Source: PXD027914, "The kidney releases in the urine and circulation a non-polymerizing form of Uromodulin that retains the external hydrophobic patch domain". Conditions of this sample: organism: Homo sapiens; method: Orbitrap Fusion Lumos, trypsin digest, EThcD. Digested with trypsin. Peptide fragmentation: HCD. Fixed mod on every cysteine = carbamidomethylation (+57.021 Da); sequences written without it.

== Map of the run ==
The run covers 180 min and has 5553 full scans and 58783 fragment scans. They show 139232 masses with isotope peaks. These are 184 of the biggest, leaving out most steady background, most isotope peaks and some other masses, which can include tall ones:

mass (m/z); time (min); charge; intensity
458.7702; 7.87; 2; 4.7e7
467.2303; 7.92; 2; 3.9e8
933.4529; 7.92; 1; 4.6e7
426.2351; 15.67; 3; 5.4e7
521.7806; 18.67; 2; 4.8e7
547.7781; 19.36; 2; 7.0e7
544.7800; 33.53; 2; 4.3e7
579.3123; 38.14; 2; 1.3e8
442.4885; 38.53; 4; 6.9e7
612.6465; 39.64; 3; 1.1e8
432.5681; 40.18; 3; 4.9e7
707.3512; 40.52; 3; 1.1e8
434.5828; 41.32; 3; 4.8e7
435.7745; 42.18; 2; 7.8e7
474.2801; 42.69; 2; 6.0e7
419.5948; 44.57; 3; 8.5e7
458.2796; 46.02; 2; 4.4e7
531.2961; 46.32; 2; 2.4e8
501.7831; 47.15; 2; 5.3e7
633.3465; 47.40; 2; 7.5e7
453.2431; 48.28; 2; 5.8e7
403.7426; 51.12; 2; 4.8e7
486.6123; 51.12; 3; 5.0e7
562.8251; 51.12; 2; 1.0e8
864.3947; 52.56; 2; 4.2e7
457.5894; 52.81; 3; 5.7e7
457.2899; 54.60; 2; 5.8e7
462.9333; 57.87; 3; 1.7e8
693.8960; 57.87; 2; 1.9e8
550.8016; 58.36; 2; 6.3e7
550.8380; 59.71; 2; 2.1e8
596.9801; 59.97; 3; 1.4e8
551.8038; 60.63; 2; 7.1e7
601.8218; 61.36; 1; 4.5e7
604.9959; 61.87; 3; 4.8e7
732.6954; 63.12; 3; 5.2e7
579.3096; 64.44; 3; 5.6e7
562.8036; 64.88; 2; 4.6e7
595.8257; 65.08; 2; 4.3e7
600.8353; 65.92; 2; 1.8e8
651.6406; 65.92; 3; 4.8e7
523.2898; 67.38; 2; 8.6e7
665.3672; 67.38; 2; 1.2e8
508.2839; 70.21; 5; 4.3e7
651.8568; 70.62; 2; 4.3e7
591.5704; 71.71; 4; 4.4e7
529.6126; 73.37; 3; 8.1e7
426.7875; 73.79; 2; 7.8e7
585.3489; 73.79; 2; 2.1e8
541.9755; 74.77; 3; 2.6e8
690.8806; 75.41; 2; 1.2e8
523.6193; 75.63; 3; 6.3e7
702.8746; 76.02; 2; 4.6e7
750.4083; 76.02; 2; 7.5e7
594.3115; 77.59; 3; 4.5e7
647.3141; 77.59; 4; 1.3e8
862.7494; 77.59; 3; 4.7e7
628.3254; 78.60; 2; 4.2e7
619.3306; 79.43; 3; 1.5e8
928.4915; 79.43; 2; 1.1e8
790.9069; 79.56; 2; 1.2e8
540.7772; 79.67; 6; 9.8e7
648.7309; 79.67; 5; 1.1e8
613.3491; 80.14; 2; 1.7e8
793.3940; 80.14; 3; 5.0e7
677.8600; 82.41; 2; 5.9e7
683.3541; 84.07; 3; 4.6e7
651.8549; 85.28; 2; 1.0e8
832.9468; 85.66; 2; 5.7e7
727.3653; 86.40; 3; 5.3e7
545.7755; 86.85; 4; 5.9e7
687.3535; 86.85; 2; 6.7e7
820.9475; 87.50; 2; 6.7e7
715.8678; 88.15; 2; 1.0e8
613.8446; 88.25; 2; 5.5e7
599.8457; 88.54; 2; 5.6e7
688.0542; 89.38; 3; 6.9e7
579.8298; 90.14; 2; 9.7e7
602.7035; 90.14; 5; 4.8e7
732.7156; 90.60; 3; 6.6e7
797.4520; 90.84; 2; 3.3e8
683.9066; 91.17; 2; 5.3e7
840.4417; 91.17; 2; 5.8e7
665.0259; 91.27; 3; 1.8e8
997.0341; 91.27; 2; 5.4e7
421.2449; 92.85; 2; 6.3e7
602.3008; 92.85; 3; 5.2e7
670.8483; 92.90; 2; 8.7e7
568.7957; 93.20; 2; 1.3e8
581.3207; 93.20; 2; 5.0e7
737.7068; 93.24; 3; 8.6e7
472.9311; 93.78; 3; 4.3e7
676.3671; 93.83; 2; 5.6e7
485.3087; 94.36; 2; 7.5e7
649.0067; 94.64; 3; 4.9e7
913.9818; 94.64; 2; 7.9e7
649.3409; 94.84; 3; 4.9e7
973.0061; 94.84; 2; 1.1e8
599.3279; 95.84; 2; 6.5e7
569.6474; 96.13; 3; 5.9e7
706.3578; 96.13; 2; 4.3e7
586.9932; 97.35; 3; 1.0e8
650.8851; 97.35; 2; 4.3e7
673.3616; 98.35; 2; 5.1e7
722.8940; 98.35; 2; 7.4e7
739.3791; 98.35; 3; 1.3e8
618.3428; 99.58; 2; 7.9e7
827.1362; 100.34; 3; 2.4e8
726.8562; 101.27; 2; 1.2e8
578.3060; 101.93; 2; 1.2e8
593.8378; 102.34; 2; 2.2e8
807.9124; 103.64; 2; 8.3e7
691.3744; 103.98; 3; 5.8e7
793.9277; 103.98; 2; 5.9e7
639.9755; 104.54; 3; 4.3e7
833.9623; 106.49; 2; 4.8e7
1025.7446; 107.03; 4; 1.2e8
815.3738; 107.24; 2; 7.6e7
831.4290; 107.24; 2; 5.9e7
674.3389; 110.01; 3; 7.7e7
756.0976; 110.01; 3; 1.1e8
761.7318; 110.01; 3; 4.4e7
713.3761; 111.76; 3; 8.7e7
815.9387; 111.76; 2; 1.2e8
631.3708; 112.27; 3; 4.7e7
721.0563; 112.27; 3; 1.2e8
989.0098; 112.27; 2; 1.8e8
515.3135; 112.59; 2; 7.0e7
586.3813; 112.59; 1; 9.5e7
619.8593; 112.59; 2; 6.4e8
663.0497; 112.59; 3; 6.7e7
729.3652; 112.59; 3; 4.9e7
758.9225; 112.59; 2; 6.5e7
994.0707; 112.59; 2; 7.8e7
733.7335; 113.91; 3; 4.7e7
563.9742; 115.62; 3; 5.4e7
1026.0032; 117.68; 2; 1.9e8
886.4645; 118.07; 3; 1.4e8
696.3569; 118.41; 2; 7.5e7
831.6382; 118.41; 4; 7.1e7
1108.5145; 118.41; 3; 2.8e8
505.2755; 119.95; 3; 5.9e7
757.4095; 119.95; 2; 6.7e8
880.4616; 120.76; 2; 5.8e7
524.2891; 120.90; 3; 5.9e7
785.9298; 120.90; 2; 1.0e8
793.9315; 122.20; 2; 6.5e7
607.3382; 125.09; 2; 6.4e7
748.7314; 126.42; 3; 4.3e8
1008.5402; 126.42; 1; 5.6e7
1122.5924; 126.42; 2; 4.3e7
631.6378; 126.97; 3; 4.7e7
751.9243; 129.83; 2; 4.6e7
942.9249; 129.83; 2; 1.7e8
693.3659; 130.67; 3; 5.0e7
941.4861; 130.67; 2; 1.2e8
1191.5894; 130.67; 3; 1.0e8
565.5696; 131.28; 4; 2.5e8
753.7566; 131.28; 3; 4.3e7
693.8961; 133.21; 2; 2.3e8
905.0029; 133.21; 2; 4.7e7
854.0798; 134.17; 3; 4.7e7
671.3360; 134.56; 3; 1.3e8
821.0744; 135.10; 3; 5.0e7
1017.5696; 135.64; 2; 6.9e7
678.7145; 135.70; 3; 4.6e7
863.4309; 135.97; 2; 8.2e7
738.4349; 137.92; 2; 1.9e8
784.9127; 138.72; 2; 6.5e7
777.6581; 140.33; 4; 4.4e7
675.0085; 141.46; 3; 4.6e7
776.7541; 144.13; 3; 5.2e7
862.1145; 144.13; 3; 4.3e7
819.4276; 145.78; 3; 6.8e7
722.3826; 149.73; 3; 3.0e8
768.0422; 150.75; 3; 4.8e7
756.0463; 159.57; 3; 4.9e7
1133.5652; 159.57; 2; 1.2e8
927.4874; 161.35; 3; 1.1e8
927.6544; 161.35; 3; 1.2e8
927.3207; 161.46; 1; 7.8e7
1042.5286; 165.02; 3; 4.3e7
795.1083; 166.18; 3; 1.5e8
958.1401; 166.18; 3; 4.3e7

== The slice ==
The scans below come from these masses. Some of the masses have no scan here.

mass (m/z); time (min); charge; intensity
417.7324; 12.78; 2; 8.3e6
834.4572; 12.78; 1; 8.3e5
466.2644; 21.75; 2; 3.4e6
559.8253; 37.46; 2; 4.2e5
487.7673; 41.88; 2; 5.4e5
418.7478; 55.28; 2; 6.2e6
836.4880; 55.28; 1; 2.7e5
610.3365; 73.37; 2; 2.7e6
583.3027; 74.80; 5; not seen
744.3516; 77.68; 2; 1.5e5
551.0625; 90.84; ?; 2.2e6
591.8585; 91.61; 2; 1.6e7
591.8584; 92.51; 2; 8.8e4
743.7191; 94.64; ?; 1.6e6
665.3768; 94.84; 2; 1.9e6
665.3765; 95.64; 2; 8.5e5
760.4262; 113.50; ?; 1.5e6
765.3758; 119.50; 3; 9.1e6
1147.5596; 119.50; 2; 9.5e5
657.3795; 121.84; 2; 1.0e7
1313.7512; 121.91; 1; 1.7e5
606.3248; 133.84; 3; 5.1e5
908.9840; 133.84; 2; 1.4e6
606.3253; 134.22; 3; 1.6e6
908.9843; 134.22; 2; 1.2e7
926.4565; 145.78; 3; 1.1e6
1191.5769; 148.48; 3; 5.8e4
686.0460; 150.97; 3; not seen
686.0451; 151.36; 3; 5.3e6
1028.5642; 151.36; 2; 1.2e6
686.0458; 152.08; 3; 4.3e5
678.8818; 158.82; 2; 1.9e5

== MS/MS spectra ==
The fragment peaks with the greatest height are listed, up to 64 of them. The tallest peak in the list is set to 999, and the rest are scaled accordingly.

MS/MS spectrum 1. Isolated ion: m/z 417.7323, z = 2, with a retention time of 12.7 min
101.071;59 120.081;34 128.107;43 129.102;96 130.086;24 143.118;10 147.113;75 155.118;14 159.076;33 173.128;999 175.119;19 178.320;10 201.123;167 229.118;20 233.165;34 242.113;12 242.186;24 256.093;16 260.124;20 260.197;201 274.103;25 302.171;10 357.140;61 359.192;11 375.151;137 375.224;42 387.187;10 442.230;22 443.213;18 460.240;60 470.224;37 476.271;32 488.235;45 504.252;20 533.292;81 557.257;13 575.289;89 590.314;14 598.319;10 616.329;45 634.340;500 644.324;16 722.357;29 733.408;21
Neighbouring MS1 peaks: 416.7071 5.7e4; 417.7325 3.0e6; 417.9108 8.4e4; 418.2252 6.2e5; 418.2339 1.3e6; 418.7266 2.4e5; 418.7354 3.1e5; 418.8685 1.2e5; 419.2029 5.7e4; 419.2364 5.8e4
Fragment ions: 147.113 is y1+; 260.197 is y2+; 375.224 is y3+; 476.271 is y4+; 533.292 is y5+; 634.340 is y6+; 733.408 is y7+; 201.123 is b2+; 302.171 is b3+; 359.192 is b4+; 460.240 is b5+; 129.102 is y1-H2O+; 130.086 is y1-NH3+; 242.186 is y2-H2O+; 616.329 is y6-H2O+; 442.230 is b5-H2O+; 557.257 is b6-H2O+; 173.128 is a2+; 159.076 is int(TG); 229.118 is int(DL); 242.113 is int(TGT-H2O); 256.093 is int(GTD-H2O); 260.124 is int(TGT); 274.103 is int(GTD); 375.151 is int(TGTD); 387.187 is int(GTDL)
Proposed peptides:
#1 TVTGTDLK: almost certain

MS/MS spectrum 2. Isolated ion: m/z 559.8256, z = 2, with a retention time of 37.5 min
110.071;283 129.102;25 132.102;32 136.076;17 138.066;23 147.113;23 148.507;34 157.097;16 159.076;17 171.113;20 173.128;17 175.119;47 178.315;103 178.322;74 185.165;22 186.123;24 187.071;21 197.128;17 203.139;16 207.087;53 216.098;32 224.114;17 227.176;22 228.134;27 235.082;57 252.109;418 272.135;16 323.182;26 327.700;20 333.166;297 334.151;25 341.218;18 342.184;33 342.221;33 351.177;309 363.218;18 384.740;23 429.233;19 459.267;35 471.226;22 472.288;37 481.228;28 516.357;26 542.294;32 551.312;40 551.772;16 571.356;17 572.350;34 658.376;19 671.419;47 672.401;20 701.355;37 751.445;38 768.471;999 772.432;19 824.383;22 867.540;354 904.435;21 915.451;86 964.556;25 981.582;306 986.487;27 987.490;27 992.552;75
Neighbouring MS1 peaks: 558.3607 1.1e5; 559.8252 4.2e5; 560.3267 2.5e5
Fragment ions: 175.119 is y1+; 459.267 is y4+; 572.350 is y5+; 671.419 is y6+; 768.471 is y7+; 384.740 is y7++; 867.540 is y8+; 981.582 is y9+; 252.109 is b2+; 351.177 is b3+; 272.135 is y2-NH3+; 327.700 is y6-NH3++; 751.445 is y7-NH3+; 964.556 is y9-NH3+; 235.082 is b2-NH3+; 333.166 is b3-H2O+; 334.151 is b3-NH3+; 224.114 is a2+; 323.182 is a3+; 551.312 is precursor-NH3++; 171.113 is int(LG); 197.128 is int(VP); 228.134 is int(IN); 110.071 is imm H
Proposed peptides:
#1 HNVPVLGINR: almost certain

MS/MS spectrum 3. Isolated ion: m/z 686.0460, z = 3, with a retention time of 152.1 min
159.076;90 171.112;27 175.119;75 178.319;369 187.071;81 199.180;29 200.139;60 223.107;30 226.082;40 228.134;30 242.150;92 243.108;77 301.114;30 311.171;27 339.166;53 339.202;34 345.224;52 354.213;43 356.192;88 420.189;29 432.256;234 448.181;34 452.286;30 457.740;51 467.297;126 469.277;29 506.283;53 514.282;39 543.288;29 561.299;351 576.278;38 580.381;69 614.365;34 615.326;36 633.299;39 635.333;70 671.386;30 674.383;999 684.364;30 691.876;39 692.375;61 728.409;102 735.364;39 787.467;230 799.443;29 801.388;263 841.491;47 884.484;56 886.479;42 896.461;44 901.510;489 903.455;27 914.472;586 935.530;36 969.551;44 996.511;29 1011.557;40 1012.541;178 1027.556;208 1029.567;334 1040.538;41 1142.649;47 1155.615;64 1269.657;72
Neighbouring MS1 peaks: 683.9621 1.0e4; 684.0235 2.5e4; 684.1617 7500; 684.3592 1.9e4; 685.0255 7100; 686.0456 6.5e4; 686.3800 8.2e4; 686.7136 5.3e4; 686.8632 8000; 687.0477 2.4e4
Fragment ions: 175.119 is y1+; 345.224 is y3+; 432.256 is y4+; 561.299 is y5+; 674.383 is y6+; 787.467 is y7+; 901.510 is y8+; 1029.567 is y9+; 1142.649 is y10+; 935.530 is y18++; 187.071 is b2+; 301.114 is b4+; 448.181 is b5+; 576.278 is b6+; 633.299 is b7+; 801.388 is b9+; 914.472 is b10+; 457.740 is b10++; 1027.556 is b11+; 514.282 is b11++; 1155.615 is b12+; 1269.657 is b13+; 635.333 is b13++; 691.876 is b14++; 543.288 is y5-H2O+; 884.484 is y8-NH3+; 1011.557 is y9-H2O+; 1012.541 is y9-NH3+; 506.283 is y9-H2O++; 226.082 is b3-H2O+; 896.461 is b10-H2O+; 159.076 is a2+; 420.189 is a5+; 886.479 is a10+; 171.112 is int(GL); 200.139 is int(NI-CO); 228.134 is int(NI); 242.150 is int(LQ); 243.108 is int(QN); 339.202 is int(GPAL); 354.213 is int(KGPA); 356.192 is int(LQN); 469.277 is int(LLQN); 692.375 is b14++ isotope
Proposed peptides:
#1 DAGGFKGPALLQNILESGLR: almost certain

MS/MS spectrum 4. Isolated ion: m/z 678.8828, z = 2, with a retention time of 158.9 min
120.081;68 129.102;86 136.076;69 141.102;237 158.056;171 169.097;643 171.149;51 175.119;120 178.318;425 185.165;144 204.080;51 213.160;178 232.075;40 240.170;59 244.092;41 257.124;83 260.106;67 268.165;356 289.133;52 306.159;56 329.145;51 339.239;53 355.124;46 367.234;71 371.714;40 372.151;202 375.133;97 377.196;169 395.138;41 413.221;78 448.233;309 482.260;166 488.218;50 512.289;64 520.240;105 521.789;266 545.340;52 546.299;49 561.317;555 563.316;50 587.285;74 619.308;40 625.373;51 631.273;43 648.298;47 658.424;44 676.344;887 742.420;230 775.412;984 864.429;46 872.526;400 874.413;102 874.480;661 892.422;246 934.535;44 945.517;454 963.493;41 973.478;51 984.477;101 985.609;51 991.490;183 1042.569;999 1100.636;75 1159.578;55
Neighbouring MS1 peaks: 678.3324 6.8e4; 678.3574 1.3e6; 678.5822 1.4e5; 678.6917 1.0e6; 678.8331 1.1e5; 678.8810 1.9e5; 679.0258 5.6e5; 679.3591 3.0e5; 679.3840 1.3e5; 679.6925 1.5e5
Fragment ions: 872.526 is y8+; 985.609 is y9+; 1100.636 is y10+; 158.056 is b1+; 257.124 is b2+; 372.151 is b3+; 129.102 is y1-H2O+; 355.124 is b3-NH3+
Proposed peptides:
#1 (+43.01)-NVDIPAMLVLTK: about even

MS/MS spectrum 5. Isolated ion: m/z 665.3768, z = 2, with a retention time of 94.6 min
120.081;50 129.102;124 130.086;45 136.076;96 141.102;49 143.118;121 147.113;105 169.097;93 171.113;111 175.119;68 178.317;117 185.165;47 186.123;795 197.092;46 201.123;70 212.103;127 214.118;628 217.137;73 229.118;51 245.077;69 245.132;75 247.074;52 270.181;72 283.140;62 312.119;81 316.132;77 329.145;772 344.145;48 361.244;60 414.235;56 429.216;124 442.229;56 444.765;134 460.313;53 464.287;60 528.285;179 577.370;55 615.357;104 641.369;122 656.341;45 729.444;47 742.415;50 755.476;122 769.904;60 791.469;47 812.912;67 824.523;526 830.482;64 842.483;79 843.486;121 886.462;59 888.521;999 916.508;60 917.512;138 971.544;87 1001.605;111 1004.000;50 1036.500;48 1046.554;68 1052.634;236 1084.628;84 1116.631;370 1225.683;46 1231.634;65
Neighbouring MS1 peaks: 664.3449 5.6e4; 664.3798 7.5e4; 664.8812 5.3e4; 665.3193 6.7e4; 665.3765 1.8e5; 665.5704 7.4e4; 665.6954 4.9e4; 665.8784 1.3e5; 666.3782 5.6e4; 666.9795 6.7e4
Fragment ions: 147.113 is y1+; 361.244 is y3+; 460.313 is y4+; 791.469 is y7+; 888.521 is y8+; 444.765 is y8++; 1001.605 is y9+; 1116.631 is y10+; 214.118 is b2+; 329.145 is b3+; 442.229 is b4+; 129.102 is y1-H2O+; 130.086 is y1-NH3+; 824.523 is y8-CH4SO+; 1052.634 is y10-CH4SO+; 197.092 is b2-NH3+; 312.119 is b3-NH3+; 186.123 is a2+; 414.235 is a4+; 141.102 is int(PA-CO); 169.097 is int(PA); 201.123 is int(DI-CO); 229.118 is int(DI); 316.132 is int(PAM(+15.99)); 429.216 is int(IPAM(+15.99)); 528.285 is int(PAM(+15.99)LV); 641.369 is int(PAM(+15.99)LVL)
Proposed peptides:
#1 NVDIPAM(+15.99)LVLTK: more likely than not
#2 NVDIPSMLVLTK: less likely
More than one peptide fits the precursor and some of the fragments.

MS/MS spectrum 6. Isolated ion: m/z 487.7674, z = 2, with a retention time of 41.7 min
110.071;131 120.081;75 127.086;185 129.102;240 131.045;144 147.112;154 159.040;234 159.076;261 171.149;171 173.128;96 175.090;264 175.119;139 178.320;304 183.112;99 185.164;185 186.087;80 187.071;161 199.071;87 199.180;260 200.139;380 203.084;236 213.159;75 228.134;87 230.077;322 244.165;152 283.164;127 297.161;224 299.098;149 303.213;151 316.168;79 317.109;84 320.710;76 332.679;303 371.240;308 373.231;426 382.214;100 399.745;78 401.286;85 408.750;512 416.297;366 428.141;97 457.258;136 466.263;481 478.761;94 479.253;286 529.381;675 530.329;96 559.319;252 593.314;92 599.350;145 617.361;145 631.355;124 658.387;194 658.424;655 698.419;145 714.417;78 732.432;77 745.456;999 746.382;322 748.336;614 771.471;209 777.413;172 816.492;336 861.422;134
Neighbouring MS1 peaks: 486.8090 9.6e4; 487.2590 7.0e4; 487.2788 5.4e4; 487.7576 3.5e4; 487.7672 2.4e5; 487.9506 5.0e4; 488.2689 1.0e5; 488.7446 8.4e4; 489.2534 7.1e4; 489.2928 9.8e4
Fragment ions: 147.112 is y1+; 303.213 is y2+; 416.297 is y3+; 529.381 is y4+; 658.424 is y5+; 745.456 is y6+; 373.231 is y6++; 816.492 is y7+; 408.750 is y7++; 159.040 is b1+; 230.077 is b2+; 317.109 is b3+; 129.102 is y1-H2O+; 320.710 is y5-H2O++; 399.745 is y7-H2O++; 299.098 is b3-H2O+; 428.141 is b4-H2O+; 131.045 is a1+; 478.761 is precursor-H2O++; 479.253 is precursor-NH3++; 159.076 is int(AS)
Proposed peptides:
#1 (+43.01)-DASELLRK: highly likely

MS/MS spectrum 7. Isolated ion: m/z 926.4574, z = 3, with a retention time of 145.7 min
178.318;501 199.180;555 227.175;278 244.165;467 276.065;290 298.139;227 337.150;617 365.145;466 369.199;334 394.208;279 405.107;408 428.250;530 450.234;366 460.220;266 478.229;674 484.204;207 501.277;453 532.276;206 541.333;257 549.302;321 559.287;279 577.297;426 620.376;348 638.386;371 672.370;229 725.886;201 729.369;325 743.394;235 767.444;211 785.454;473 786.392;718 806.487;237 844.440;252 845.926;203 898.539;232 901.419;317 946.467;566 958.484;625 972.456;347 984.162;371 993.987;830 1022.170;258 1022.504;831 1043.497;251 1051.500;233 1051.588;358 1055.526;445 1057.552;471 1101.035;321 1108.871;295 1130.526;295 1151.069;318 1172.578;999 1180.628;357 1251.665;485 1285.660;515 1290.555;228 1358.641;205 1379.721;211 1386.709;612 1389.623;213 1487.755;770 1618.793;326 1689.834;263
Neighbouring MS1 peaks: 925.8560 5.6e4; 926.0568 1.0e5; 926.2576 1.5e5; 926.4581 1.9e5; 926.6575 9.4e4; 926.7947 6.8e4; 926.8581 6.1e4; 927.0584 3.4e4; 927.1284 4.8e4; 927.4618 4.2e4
Fragment ions: 369.199 is y3+; 743.394 is y7+; 844.440 is y8+; 958.484 is y9+; 1057.552 is y10+; 1172.578 is y11+; 1285.660 is y12+; 1386.709 is y13+; 1487.755 is y14+; 1618.793 is y15+; 1689.834 is y16+; 993.987 is y19++; 1051.500 is y20++; 1101.035 is y21++; 365.145 is b4+; 478.229 is b5+; 577.297 is b6+; 460.220 is b5-H2O+; 559.287 is b6-H2O+; 337.150 is a4+; 450.234 is a5+; 549.302 is a6+; 298.139 is int(PAE)
Proposed peptides:
#1 SGGYLVVDPAEAMTTIDVNTGAFVGHR: almost certain

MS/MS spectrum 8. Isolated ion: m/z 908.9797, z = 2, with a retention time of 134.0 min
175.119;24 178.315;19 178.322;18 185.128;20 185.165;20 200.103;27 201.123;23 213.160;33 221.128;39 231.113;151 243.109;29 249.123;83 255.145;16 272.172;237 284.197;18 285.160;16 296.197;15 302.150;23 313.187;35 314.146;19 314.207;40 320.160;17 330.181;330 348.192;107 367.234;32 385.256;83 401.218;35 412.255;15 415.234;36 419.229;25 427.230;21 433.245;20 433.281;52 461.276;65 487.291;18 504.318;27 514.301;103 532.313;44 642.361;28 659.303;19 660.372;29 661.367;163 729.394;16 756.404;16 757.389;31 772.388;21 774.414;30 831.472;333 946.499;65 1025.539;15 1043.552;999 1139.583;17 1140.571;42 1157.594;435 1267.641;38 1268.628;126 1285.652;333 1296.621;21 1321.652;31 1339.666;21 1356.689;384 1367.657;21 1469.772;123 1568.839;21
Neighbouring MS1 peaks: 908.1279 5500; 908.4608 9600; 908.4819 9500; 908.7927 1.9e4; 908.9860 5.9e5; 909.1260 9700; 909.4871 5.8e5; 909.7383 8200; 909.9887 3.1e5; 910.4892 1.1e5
Fragment ions: 175.119 is y1+; 272.172 is y2+; 385.256 is y3+; 514.301 is y4+; 661.367 is y5+; 831.472 is y7+; 946.499 is y8+; 1043.552 is y9+; 1157.594 is y10+; 1285.652 is y11+; 1356.689 is y12+; 1469.772 is y13+; 1568.839 is y14+; 249.123 is b2+; 348.192 is b3+; 461.276 is b4+; 532.313 is b5+; 660.372 is b6+; 774.414 is b7+; 255.145 is y2-NH3+; 1025.539 is y9-H2O+; 1140.571 is y10-NH3+; 1267.641 is y11-H2O+; 1268.628 is y11-NH3+; 1339.666 is y12-NH3+; 231.113 is b2-H2O+; 330.181 is b3-H2O+; 642.361 is b6-H2O+; 756.404 is b7-H2O+; 757.389 is b7-NH3+; 1139.583 is b11-NH3+; 221.128 is a2+; 433.281 is a4+; 504.318 is a5+; 185.128 is int(LA); 185.165 is int(VL-CO); 200.103 is int(AQ); 201.123 is int(TV); 213.160 is int(VL); 243.109 is int(QN); 284.197 is int(VLA); 296.197 is int(TVL-H2O); 313.187 is int(LAQ); 314.146 is int(AQN); 314.207 is int(TVL); 412.255 is int(VLAQ); 427.230 is int(LAQN); 659.303 is int(PDGIFE)
Proposed peptides:
#1 FTVLAQNPDGIFEIPR: almost certain

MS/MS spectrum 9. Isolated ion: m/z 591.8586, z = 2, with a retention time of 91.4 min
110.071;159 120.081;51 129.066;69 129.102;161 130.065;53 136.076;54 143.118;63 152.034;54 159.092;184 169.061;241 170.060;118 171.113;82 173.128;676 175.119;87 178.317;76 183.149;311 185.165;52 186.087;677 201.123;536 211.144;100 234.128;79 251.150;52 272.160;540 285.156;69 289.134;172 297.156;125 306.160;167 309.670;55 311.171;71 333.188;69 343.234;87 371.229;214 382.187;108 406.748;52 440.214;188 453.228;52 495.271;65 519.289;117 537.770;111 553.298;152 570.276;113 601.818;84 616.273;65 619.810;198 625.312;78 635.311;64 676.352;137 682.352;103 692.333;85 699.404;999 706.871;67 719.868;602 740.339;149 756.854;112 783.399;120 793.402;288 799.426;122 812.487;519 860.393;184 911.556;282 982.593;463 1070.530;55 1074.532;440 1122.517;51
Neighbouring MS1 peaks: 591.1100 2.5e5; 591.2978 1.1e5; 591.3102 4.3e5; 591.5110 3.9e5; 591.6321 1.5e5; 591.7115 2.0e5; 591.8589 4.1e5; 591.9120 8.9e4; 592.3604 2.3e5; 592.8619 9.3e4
Fragment ions: 699.404 is y6+; 812.487 is y7+; 406.748 is y7++; 911.556 is y8+; 982.593 is y9+; 201.123 is b2+; 272.160 is b3+; 371.229 is b4+; 129.102 is y1-H2O+; 173.128 is a2+; 343.234 is a4+; 311.171 is int(PNV); 440.214 is int(PNVE); 553.298 is int(PNVEI)
Proposed peptides:
#1 SLAVLPNVEIK: highly likely

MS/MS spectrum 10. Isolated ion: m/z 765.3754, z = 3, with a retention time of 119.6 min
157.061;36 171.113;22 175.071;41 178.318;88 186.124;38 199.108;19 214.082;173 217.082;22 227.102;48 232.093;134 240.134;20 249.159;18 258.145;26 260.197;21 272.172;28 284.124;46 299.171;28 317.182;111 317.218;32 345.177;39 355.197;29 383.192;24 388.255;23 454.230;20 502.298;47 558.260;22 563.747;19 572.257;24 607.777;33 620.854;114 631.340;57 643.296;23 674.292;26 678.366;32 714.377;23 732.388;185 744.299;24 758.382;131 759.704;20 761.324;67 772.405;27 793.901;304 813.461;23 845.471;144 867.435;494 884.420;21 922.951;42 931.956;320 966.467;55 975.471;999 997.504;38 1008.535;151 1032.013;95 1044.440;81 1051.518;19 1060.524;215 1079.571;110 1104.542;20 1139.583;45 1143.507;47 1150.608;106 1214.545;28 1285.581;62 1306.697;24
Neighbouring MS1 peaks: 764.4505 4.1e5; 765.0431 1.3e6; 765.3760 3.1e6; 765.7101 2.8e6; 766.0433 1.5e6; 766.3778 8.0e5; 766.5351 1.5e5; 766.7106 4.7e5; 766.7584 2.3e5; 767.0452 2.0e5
Fragment ions: 272.172 is y2+; 772.405 is y6+; 620.854 is y10++; 678.366 is y11++; 758.382 is y12++; 793.901 is y13++; 867.435 is y14++; 931.956 is y15++; 975.471 is y16++; 1032.013 is y17++; 1060.524 is y18++; 175.071 is b2+; 232.093 is b3+; 345.177 is b4+; 884.420 is y7-NH3+; 997.504 is y8-NH3+; 922.951 is y15-H2O++; 966.467 is y16-H2O++; 1051.518 is y18-H2O++; 157.061 is b2-H2O+; 214.082 is b3-H2O+; 317.182 is a4+; 759.704 is precursor-NH3+++; 171.113 is int(GL); 217.082 is int(SE); 240.134 is int(SGL-H2O); 258.145 is int(SGL)
Proposed peptides:
#1 SSGLSEFACDLLLEENTRPR: almost certain
Looks chimeric with: GDKGMNASPEGVAAYLTENAGKL/3 at m/z 765.05, with 260.197 is y2+; 317.218 is y3+; 388.255 is y4+; 502.298 is y5+; 631.340 is y6+; 674.292 is b7+; 732.388 is y7+; 761.324 is b8+; 845.471 is y8+; 1008.535 is y9+; 1044.440 is b11+; 1079.571 is y10+; 1143.507 is b12+; 1150.608 is y11+; 1214.545 is b13+; 1285.581 is b14+; 1306.697 is y13+

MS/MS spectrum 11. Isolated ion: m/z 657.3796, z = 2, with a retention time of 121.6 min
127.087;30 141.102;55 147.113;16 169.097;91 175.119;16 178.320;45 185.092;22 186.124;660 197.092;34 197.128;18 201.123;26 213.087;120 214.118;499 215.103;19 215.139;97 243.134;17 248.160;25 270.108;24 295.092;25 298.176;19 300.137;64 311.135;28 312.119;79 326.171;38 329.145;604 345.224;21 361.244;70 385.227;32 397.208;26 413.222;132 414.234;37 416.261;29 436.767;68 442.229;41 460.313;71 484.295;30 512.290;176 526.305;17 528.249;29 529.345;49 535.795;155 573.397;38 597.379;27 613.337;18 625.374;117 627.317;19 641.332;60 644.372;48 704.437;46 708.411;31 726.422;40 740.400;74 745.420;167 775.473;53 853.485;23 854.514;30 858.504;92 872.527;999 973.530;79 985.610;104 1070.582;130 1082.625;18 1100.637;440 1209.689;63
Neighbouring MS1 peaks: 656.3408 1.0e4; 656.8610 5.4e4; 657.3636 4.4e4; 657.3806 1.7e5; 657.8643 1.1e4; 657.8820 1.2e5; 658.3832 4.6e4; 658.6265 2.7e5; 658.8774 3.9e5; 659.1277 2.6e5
Fragment ions: 147.113 is y1+; 248.160 is y2+; 361.244 is y3+; 460.313 is y4+; 573.397 is y5+; 704.437 is y6+; 775.473 is y7+; 872.527 is y8+; 436.767 is y8++; 985.610 is y9+; 1100.637 is y10+; 214.118 is b2+; 329.145 is b3+; 442.229 is b4+; 854.514 is y8-H2O+; 1082.625 is y10-H2O+; 197.092 is b2-NH3+; 311.135 is b3-H2O+; 312.119 is b3-NH3+; 186.124 is a2+; 414.234 is a4+; 141.102 is int(PA-CO); 169.097 is int(PA); 197.128 is int(LT-H2O); 215.103 is int(VD); 215.139 is int(LT); 300.137 is int(PAM); 326.171 is int(DIP); 397.208 is int(DIPA); 413.222 is int(IPAM); 512.290 is int(PAMLV); 625.374 is int(PAMLVL)
Proposed peptides:
#1 NVDIPAMLVLTK: almost certain

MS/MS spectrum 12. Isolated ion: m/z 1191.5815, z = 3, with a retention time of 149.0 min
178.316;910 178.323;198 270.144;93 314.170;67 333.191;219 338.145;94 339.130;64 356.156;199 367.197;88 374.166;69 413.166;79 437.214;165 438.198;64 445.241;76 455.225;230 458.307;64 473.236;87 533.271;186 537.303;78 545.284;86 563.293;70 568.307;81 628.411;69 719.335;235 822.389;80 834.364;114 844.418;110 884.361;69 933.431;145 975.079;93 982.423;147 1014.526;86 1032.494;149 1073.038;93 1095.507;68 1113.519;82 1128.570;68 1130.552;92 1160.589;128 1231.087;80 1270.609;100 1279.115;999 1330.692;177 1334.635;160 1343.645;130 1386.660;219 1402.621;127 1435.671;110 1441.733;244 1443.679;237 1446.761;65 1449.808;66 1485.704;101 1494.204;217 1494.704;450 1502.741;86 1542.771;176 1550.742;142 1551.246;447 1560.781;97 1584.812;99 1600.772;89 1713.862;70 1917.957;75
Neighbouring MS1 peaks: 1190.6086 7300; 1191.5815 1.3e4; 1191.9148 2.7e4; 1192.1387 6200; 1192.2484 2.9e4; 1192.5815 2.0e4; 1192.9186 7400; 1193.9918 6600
Fragment ions: 333.191 is y2+; 533.271 is y4+; 719.335 is y6+; 834.364 is y7+; 933.431 is y8+; 1032.494 is y9+; 1160.589 is y10+; 1330.692 is y12+; 1560.781 is y14+; 1073.038 is y19++; 1130.552 is y20++; 1279.115 is y23++; 1386.660 is y25++; 1443.679 is y26++; 1494.204 is y27++; 1550.742 is y28++; 374.166 is b4+; 473.236 is b5+; 1441.733 is y13-H2O+; 1542.771 is y14-H2O+; 1270.609 is y23-NH3++; 1334.635 is y24-NH3++; 1485.704 is y27-NH3++; 356.156 is b4-H2O+; 455.225 is b5-H2O+; 568.307 is b6-H2O+; 445.241 is a5+; 314.170 is int(VVD); 413.166 is int(PAED); 1494.704 is y27++ isotope; 1551.246 is y28++ isotope
Proposed peptides:
#1 ANSTVLTNSQPAEDEVNELTEGLKVVDADAEWK: almost certain

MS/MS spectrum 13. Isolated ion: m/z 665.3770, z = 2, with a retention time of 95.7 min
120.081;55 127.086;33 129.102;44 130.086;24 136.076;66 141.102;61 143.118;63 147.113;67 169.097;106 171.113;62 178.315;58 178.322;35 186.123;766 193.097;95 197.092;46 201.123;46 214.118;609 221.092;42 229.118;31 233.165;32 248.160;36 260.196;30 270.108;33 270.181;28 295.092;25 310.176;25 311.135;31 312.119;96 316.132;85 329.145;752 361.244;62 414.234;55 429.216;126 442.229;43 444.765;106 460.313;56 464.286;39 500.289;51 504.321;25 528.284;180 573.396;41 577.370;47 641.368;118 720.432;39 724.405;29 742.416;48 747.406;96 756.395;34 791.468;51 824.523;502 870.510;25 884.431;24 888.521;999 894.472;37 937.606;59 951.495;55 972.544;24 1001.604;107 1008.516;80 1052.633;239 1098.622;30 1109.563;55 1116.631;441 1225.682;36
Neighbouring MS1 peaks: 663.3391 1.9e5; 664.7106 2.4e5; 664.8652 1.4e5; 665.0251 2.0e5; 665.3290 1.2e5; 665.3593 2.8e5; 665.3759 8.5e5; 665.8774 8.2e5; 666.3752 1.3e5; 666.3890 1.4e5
Relative to scan 11, the neutral mass is about 15.99 Da heavier. Shared peaks include that scan's b2+, b3+, b4+, y1+, y2+, y3+, y4+ and y5+. Shifted by that mass, divided by the ion's charge: scan 11's y6+ to 720.432, y7+ to 791.468, y8+ to 888.521, y8++ to 444.765, y9+ to 1001.604.
Fragment ions: 147.113 is y1+; 248.160 is y2+; 361.244 is y3+; 460.313 is y4+; 573.396 is y5+; 720.432 is y6+; 791.468 is y7+; 888.521 is y8+; 444.765 is y8++; 1001.604 is y9+; 1116.631 is y10+; 214.118 is b2+; 329.145 is b3+; 442.229 is b4+; 129.102 is y1-H2O+; 130.086 is y1-NH3+; 824.523 is y8-CH4SO+; 870.510 is y8-H2O+; 937.606 is y9-CH4SO+; 1052.633 is y10-CH4SO+; 1098.622 is y10-H2O+; 197.092 is b2-NH3+; 311.135 is b3-H2O+; 312.119 is b3-NH3+; 951.495 is b9-H2O+; 186.123 is a2+; 414.234 is a4+; 141.102 is int(PA-CO); 169.097 is int(PA); 201.123 is int(DI-CO); 229.118 is int(DI); 316.132 is int(PAM(+15.99)); 429.216 is int(IPAM(+15.99)); 528.284 is int(PAM(+15.99)LV); 641.368 is int(PAM(+15.99)LVL)
Proposed peptides:
#1 NVDIPAM(+15.99)LVLTK: almost certain

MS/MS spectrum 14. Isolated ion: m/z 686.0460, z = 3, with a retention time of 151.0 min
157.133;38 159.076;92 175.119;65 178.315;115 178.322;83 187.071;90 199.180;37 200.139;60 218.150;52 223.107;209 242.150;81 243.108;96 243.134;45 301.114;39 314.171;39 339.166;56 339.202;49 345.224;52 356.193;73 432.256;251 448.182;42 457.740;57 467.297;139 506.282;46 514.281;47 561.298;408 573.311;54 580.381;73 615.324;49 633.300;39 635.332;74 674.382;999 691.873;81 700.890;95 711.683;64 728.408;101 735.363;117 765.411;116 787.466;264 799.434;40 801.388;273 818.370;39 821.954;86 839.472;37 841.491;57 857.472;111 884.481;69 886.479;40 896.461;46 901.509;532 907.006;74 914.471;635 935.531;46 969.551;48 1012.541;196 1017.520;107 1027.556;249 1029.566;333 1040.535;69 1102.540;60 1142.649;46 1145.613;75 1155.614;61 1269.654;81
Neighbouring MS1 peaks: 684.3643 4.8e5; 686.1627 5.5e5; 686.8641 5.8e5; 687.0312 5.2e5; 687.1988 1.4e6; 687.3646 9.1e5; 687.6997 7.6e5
The same precursor as scan 3. The peaks in common include scan 3's y4+, y5+, y6+, y7+, y8+, y9+, y10+ and y18++.
Fragment ions: 175.119 is y1+; 345.224 is y3+; 432.256 is y4+; 561.298 is y5+; 674.382 is y6+; 787.466 is y7+; 901.509 is y8+; 1029.566 is y9+; 1142.649 is y10+; 935.531 is y18++; 187.071 is b2+; 301.114 is b4+; 448.182 is b5+; 633.300 is b7+; 801.388 is b9+; 914.471 is b10+; 457.740 is b10++; 1027.556 is b11+; 514.281 is b11++; 1155.614 is b12+; 1269.654 is b13+; 635.332 is b13++; 691.873 is b14++; 884.481 is y8-NH3+; 1012.541 is y9-NH3+; 506.282 is y9-H2O++; 896.461 is b10-H2O+; 159.076 is a2+; 886.479 is a10+; 242.150 is int(LQ); 243.108 is int(QN); 243.134 is int(LE); 339.202 is int(GPAL); 356.193 is int(LQN)
Proposed peptides:
#1 DAGGFKGPALLQNILESGLR: almost certain

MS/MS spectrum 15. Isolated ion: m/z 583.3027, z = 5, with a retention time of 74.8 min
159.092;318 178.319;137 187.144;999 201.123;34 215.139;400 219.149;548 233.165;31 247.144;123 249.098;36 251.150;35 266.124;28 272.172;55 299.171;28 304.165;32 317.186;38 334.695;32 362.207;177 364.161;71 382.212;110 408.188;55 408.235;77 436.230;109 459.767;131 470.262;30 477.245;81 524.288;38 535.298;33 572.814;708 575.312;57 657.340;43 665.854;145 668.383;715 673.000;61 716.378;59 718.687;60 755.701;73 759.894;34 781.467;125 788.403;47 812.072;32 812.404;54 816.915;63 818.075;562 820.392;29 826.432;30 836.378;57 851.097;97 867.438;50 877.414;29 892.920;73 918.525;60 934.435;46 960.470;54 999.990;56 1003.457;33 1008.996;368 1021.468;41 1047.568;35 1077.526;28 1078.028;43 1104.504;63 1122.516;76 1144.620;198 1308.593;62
Fragment ions: 272.172 is y2+; 668.383 is y6+; 334.695 is y6++; 781.467 is y7+; 918.525 is y8+; 459.767 is y8++; 1047.568 is y9+; 524.288 is y9++; 1144.620 is y10+; 572.814 is y10++; 382.212 is y10+++; 665.854 is y11++; 716.378 is y12++; 759.894 is y13++; 788.403 is y14++; 816.915 is y15++; 867.438 is y16++; 960.470 is y18++; 1008.996 is y19++; 673.000 is y19+++; 1077.526 is y20++; 718.687 is y20+++; 818.075 is y23+++; 851.097 is y24+++; 215.139 is b2+; 362.207 is b3+; 657.340 is y11-NH3++; 999.990 is y19-H2O++; 187.144 is a2+; 219.149 is int(FV-CO); 247.144 is int(FV); 251.150 is int(HL); 266.124 is int(QH); 299.171 is int(GIQ); 304.165 is int(FVG); 364.161 is int(PEH); 436.230 is int(GIQH); 477.245 is int(PEHL); 159.092 is imm W; 1078.028 is y20++ isotope
Proposed peptides:
#1 TLFVGIQHPGETGGSTWPEHLPNGKPR: almost certain

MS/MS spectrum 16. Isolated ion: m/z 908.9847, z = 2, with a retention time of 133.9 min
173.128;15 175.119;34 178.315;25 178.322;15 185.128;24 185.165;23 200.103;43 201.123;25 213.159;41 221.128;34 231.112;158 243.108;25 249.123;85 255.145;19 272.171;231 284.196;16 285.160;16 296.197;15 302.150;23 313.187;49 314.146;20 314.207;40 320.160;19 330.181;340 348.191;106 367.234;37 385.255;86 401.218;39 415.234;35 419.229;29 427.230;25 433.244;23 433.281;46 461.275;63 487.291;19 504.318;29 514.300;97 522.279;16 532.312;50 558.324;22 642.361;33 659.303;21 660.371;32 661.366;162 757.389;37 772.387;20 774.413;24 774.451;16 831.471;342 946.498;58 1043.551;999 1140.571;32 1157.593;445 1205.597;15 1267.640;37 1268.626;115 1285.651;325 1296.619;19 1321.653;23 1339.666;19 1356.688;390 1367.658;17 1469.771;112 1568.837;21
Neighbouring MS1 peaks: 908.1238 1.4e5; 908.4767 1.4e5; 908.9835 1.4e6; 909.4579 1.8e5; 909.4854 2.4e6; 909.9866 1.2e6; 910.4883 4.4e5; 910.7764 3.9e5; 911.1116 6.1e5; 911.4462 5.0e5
Same precursor as scan 8 and at about the same time. The peaks in common include that scan's y7+, y8+, y9+, y10+, y11+, y12+, y13+ and y14+.
Fragment ions: 175.119 is y1+; 272.171 is y2+; 385.255 is y3+; 514.300 is y4+; 661.366 is y5+; 774.451 is y6+; 831.471 is y7+; 946.498 is y8+; 1043.551 is y9+; 522.279 is y9++; 1157.593 is y10+; 1285.651 is y11+; 1356.688 is y12+; 1469.771 is y13+; 1568.837 is y14+; 249.123 is b2+; 348.191 is b3+; 461.275 is b4+; 532.312 is b5+; 660.371 is b6+; 774.413 is b7+; 255.145 is y2-NH3+; 1140.571 is y10-NH3+; 1267.640 is y11-H2O+; 1268.626 is y11-NH3+; 1339.666 is y12-NH3+; 231.112 is b2-H2O+; 330.181 is b3-H2O+; 642.361 is b6-H2O+; 757.389 is b7-NH3+; 221.128 is a2+; 433.281 is a4+; 504.318 is a5+; 173.128 is int(TV-CO); 185.128 is int(LA); 185.165 is int(VL-CO); 200.103 is int(AQ); 201.123 is int(TV); 213.159 is int(VL); 243.108 is int(QN); 284.196 is int(VLA); 296.197 is int(TVL-H2O); 313.187 is int(LAQ); 314.146 is int(AQN); 314.207 is int(TVL); 427.230 is int(LAQN); 659.303 is int(PDGIFE)
Proposed peptides:
#1 FTVLAQNPDGIFEIPR: almost certain

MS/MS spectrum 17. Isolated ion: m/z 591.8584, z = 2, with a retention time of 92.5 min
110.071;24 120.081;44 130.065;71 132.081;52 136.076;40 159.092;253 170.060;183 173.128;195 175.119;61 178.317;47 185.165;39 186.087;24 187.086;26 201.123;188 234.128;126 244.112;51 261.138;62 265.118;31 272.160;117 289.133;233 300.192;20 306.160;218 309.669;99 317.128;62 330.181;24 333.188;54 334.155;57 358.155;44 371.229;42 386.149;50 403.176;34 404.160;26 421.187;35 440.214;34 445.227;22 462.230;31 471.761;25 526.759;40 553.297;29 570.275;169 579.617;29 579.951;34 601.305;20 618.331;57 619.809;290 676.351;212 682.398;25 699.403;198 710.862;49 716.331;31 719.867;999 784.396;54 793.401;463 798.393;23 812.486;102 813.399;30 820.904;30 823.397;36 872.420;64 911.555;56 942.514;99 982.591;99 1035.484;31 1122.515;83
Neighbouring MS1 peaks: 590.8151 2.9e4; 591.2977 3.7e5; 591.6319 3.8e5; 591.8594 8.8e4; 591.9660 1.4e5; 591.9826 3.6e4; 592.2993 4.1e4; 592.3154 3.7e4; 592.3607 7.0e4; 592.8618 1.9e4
The same precursor as scan 9. Recurring here: that scan's b2+, b3+, b4+, y6+, y7+, y8+ and y9+.
Fragment ions: 699.403 is y6+; 812.486 is y7+; 911.555 is y8+; 982.591 is y9+; 201.123 is b2+; 272.160 is b3+; 371.229 is b4+; 173.128 is a2+
Proposed peptides:
#1 SLAVLPNVEIK: highly likely

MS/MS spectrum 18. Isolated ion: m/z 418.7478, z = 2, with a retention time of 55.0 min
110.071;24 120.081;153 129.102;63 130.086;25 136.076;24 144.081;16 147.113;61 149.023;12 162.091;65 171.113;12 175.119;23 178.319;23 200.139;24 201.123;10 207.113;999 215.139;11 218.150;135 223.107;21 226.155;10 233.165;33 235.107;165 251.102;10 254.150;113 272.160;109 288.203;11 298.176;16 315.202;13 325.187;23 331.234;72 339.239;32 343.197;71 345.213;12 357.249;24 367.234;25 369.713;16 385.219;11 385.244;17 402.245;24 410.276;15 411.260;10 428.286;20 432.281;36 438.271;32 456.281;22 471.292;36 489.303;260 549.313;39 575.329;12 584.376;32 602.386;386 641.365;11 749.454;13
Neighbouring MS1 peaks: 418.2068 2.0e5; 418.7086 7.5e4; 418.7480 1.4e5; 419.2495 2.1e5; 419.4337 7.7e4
Fragment ions: 147.113 is y1+; 218.150 is y2+; 331.234 is y3+; 432.281 is y4+; 489.303 is y5+; 602.386 is y6+; 749.454 is y7+; 235.107 is b2+; 129.102 is y1-H2O+; 130.086 is y1-NH3+; 200.139 is y2-H2O+; 201.123 is y2-NH3+; 471.292 is y5-H2O+; 584.376 is y6-H2O+; 207.113 is a2+; 171.113 is int(LG); 215.139 is int(TL); 254.150 is int(LGT-H2O); 272.160 is int(LGT); 343.197 is int(GTLA); 385.244 is int(LGTL); 120.081 is imm F
Proposed peptides:
#1 SFLGTLAK: almost certain

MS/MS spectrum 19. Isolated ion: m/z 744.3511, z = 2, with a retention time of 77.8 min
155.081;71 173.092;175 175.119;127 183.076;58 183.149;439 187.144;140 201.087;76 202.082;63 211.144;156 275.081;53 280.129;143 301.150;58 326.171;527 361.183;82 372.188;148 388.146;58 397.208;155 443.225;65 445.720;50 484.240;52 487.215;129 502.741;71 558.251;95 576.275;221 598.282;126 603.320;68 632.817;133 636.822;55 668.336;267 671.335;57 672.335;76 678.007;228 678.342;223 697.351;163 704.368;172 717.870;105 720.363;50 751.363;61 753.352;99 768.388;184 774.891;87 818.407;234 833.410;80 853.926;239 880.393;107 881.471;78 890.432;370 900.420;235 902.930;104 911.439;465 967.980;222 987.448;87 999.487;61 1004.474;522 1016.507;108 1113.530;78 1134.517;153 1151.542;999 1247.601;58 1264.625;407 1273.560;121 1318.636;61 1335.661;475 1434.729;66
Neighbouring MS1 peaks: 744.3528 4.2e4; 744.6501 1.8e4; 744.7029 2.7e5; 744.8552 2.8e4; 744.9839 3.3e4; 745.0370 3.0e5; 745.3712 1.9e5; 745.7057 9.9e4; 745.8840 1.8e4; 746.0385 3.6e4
Fragment ions: 175.119 is y1+; 753.352 is y6+; 900.420 is y7+; 999.487 is y8+; 1113.530 is y9+; 1273.560 is y10+; 187.144 is a2+
Proposed peptides:
#1 TICNVFFENSTR: highly likely
Looks chimeric with: EAPLDASNVAIFNGETNKADR/3 at m/z 744.70, with 201.087 is b2+; 361.183 is y3+; 603.320 is y5+; 704.368 is y6+; 833.410 is y7+; 890.432 is y8+; 1004.474 is y9+; 1151.542 is y10+; 1264.625 is y11+; 1335.661 is y12+; 1434.729 is y13+

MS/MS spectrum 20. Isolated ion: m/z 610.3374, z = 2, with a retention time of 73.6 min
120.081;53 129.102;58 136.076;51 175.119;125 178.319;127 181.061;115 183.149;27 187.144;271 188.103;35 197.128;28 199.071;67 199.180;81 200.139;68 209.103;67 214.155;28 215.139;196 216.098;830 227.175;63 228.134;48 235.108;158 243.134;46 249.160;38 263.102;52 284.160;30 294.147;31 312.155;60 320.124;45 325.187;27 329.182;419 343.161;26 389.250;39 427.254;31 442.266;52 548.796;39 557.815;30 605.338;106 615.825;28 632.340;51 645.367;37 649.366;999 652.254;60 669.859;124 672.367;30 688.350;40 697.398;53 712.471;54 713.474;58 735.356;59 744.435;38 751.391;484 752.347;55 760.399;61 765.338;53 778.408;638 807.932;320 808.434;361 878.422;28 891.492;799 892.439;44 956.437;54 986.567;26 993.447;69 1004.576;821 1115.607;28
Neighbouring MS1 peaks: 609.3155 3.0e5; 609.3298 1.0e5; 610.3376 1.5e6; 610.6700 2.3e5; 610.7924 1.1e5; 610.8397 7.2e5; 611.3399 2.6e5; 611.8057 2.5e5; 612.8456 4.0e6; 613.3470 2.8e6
Fragment ions: 175.119 is y1+; 389.250 is y3+; 649.366 is y5+; 325.187 is y5++; 778.408 is y6+; 891.492 is y7+; 1004.576 is y8+; 216.098 is b2+; 329.182 is b3+; 442.266 is b4+; 632.340 is y5-NH3+; 760.399 is y6-H2O+; 986.567 is y8-H2O+; 1115.607 is y9-NH3+; 557.815 is y9-H2O++; 199.071 is b2-NH3+; 312.155 is b3-NH3+; 188.103 is a2+; 187.144 is int(TL-CO); 197.128 is int(TL-H2O); 199.180 is int(LL-CO); 215.139 is int(TL); 227.175 is int(LL); 243.134 is int(LE); 136.076 is imm Y
Proposed peptides:
#1 SQLLEPYTLR: almost certain
Looks chimeric with: NLDLIMGCER/2 at m/z 610.79, with 228.134 is b2+; 343.161 is b3+; 652.254 is y5+; 765.338 is y6+; 878.422 is y7+; 993.447 is y8+

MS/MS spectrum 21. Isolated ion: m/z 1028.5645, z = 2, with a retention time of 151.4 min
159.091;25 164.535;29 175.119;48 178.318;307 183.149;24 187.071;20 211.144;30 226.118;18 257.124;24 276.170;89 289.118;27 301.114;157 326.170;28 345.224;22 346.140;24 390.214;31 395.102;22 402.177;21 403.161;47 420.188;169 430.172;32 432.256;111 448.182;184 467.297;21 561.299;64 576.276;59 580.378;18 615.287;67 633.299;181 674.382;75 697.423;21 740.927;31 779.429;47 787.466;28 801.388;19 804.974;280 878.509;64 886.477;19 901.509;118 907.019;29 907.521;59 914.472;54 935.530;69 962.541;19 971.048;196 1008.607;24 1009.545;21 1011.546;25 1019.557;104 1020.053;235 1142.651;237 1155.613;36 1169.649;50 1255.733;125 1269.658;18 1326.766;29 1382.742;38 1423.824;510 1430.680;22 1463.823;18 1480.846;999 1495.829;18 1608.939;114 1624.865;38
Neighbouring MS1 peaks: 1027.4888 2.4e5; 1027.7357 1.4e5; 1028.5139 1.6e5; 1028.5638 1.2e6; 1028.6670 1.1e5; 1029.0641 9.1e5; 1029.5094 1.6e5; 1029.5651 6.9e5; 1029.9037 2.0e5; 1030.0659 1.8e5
The same neutral mass as scan 3, at another charge. Shared peaks include that scan's y3+, y4+, y5+, y6+, y7+, y8+, y10+ and y18++.
Fragment ions: 175.119 is y1+; 345.224 is y3+; 432.256 is y4+; 561.299 is y5+; 674.382 is y6+; 787.466 is y7+; 901.509 is y8+; 1142.651 is y10+; 1255.733 is y11+; 1326.766 is y12+; 1423.824 is y13+; 1480.846 is y14+; 740.927 is y14++; 1608.939 is y15+; 804.974 is y15++; 878.509 is y16++; 907.019 is y17++; 935.530 is y18++; 971.048 is y19++; 187.071 is b2+; 301.114 is b4+; 448.182 is b5+; 576.276 is b6+; 633.299 is b7+; 801.388 is b9+; 914.472 is b10+; 1155.613 is b12+; 1269.658 is b13+; 1382.742 is b14+; 1495.829 is b15+; 1624.865 is b16+; 1463.823 is y14-NH3+; 962.541 is y19-NH3++; 430.172 is b5-H2O+; 615.287 is b7-H2O+; 1009.545 is b11-H2O+; 420.188 is a5+; 886.477 is a10+; 1019.557 is precursor-H2O++; 1020.053 is precursor-NH3++; 226.118 is int(GPA); 276.170 is int(FK); 390.214 is int(GGFK); 907.521 is y17++ isotope
Proposed peptides:
#1 DAGGFKGPALLQNILESGLR: almost certain

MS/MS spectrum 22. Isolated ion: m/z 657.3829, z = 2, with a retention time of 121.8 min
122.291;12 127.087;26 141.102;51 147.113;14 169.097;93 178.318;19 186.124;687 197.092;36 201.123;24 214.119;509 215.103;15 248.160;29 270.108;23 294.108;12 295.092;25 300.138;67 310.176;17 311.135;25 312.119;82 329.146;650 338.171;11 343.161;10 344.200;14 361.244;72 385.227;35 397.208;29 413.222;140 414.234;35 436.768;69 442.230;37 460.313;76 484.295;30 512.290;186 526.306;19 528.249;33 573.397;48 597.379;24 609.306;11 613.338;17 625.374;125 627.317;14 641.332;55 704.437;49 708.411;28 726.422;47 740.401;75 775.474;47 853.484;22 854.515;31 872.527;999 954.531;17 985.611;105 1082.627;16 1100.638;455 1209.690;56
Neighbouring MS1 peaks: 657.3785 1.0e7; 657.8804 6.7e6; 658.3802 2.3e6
The same precursor as scan 11 and at about the same time. Shared peaks include scan 11's y4+, y5+, y6+, y7+, y8+, y8++, y9+ and y10+.
Fragment ions: 147.113 is y1+; 248.160 is y2+; 361.244 is y3+; 460.313 is y4+; 573.397 is y5+; 704.437 is y6+; 775.474 is y7+; 872.527 is y8+; 436.768 is y8++; 985.611 is y9+; 1100.638 is y10+; 214.119 is b2+; 329.146 is b3+; 442.230 is b4+; 854.515 is y8-H2O+; 1082.627 is y10-H2O+; 197.092 is b2-NH3+; 311.135 is b3-H2O+; 312.119 is b3-NH3+; 186.124 is a2+; 414.234 is a4+; 141.102 is int(PA-CO); 169.097 is int(PA); 215.103 is int(VD); 300.138 is int(PAM); 344.200 is int(MLV); 397.208 is int(DIPA); 413.222 is int(IPAM); 512.290 is int(PAMLV); 625.374 is int(PAMLVL)
Proposed peptides:
#1 NVDIPAMLVLTK: highly likely

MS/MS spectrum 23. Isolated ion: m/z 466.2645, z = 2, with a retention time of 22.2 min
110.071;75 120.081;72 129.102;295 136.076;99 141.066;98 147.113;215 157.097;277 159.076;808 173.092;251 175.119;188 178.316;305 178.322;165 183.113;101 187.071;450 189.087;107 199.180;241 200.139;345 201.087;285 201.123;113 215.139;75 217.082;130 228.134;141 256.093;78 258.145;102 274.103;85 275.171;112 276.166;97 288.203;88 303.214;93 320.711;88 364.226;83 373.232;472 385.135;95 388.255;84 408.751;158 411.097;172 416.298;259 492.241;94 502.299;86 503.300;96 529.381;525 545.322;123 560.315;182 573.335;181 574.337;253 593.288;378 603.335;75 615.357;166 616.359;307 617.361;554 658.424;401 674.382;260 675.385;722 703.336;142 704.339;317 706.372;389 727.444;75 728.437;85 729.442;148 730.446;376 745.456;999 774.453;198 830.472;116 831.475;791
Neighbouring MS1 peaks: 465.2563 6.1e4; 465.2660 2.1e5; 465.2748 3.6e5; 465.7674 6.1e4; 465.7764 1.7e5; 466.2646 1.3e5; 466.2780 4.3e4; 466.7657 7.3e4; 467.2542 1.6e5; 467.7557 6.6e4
Against scan 6, this peptide measures about 43.01 Da lighter. Recurring here: that scan's y1+, y2+, y3+, y4+, y5+, y6+, y6++ and y7++. Moved by the same mass: scan 6's b2+ to 187.071, b3+ to 274.103.
Fragment ions: 147.113 is y1+; 303.214 is y2+; 416.298 is y3+; 529.381 is y4+; 658.424 is y5+; 745.456 is y6+; 373.232 is y6++; 408.751 is y7++; 187.071 is b2+; 274.103 is b3+; 129.102 is y1-H2O+; 320.711 is y5-H2O++; 727.444 is y6-H2O+; 364.226 is y6-H2O++; 256.093 is b3-H2O+; 385.135 is b4-H2O+; 159.076 is a2+
Proposed peptides:
#1 DASELLRK: almost certain
Looks chimeric with: VGVTANLQK/2 at m/z 465.27, with 157.097 is b2+; 275.171 is y2+; 388.255 is y3+; 502.299 is y4+; 573.335 is y5+; 674.382 is y6+; 830.472 is y8+

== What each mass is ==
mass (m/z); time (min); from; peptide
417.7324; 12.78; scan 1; TVTGTDLK
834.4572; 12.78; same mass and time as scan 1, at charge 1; TVTGTDLK
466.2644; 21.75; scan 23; DASELLRK
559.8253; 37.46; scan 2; HNVPVLGINR
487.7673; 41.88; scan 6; (+43.01)-DASELLRK
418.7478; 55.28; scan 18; SFLGTLAK
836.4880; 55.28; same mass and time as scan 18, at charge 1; SFLGTLAK
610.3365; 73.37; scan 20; SQLLEPYTLR
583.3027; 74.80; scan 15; TLFVGIQHPGETGGSTWPEHLPNGKPR
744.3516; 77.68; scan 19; TICNVFFENSTR
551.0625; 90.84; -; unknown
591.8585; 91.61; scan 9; SLAVLPNVEIK
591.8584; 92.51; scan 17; SLAVLPNVEIK
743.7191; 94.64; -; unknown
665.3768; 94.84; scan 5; NVDIPAM(+15.99)LVLTK (uncertain)
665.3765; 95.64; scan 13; NVDIPAM(+15.99)LVLTK
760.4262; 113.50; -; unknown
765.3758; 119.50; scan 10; SSGLSEFACDLLLEENTRPR
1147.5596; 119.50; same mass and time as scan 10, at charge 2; SSGLSEFACDLLLEENTRPR
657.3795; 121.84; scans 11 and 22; NVDIPAMLVLTK
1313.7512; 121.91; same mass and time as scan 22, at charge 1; NVDIPAMLVLTK
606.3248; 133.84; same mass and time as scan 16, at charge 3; FTVLAQNPDGIFEIPR
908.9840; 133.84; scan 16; FTVLAQNPDGIFEIPR
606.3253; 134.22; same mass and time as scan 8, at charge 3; FTVLAQNPDGIFEIPR
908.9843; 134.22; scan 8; FTVLAQNPDGIFEIPR
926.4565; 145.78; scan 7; SGGYLVVDPAEAMTTIDVNTGAFVGHR
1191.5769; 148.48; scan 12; ANSTVLTNSQPAEDEVNELTEGLKVVDADAEWK
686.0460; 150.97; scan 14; DAGGFKGPALLQNILESGLR
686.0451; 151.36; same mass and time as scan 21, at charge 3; DAGGFKGPALLQNILESGLR
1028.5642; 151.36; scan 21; DAGGFKGPALLQNILESGLR
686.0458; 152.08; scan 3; DAGGFKGPALLQNILESGLR
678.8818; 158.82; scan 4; (+43.01)-NVDIPAMLVLTK (only a guess)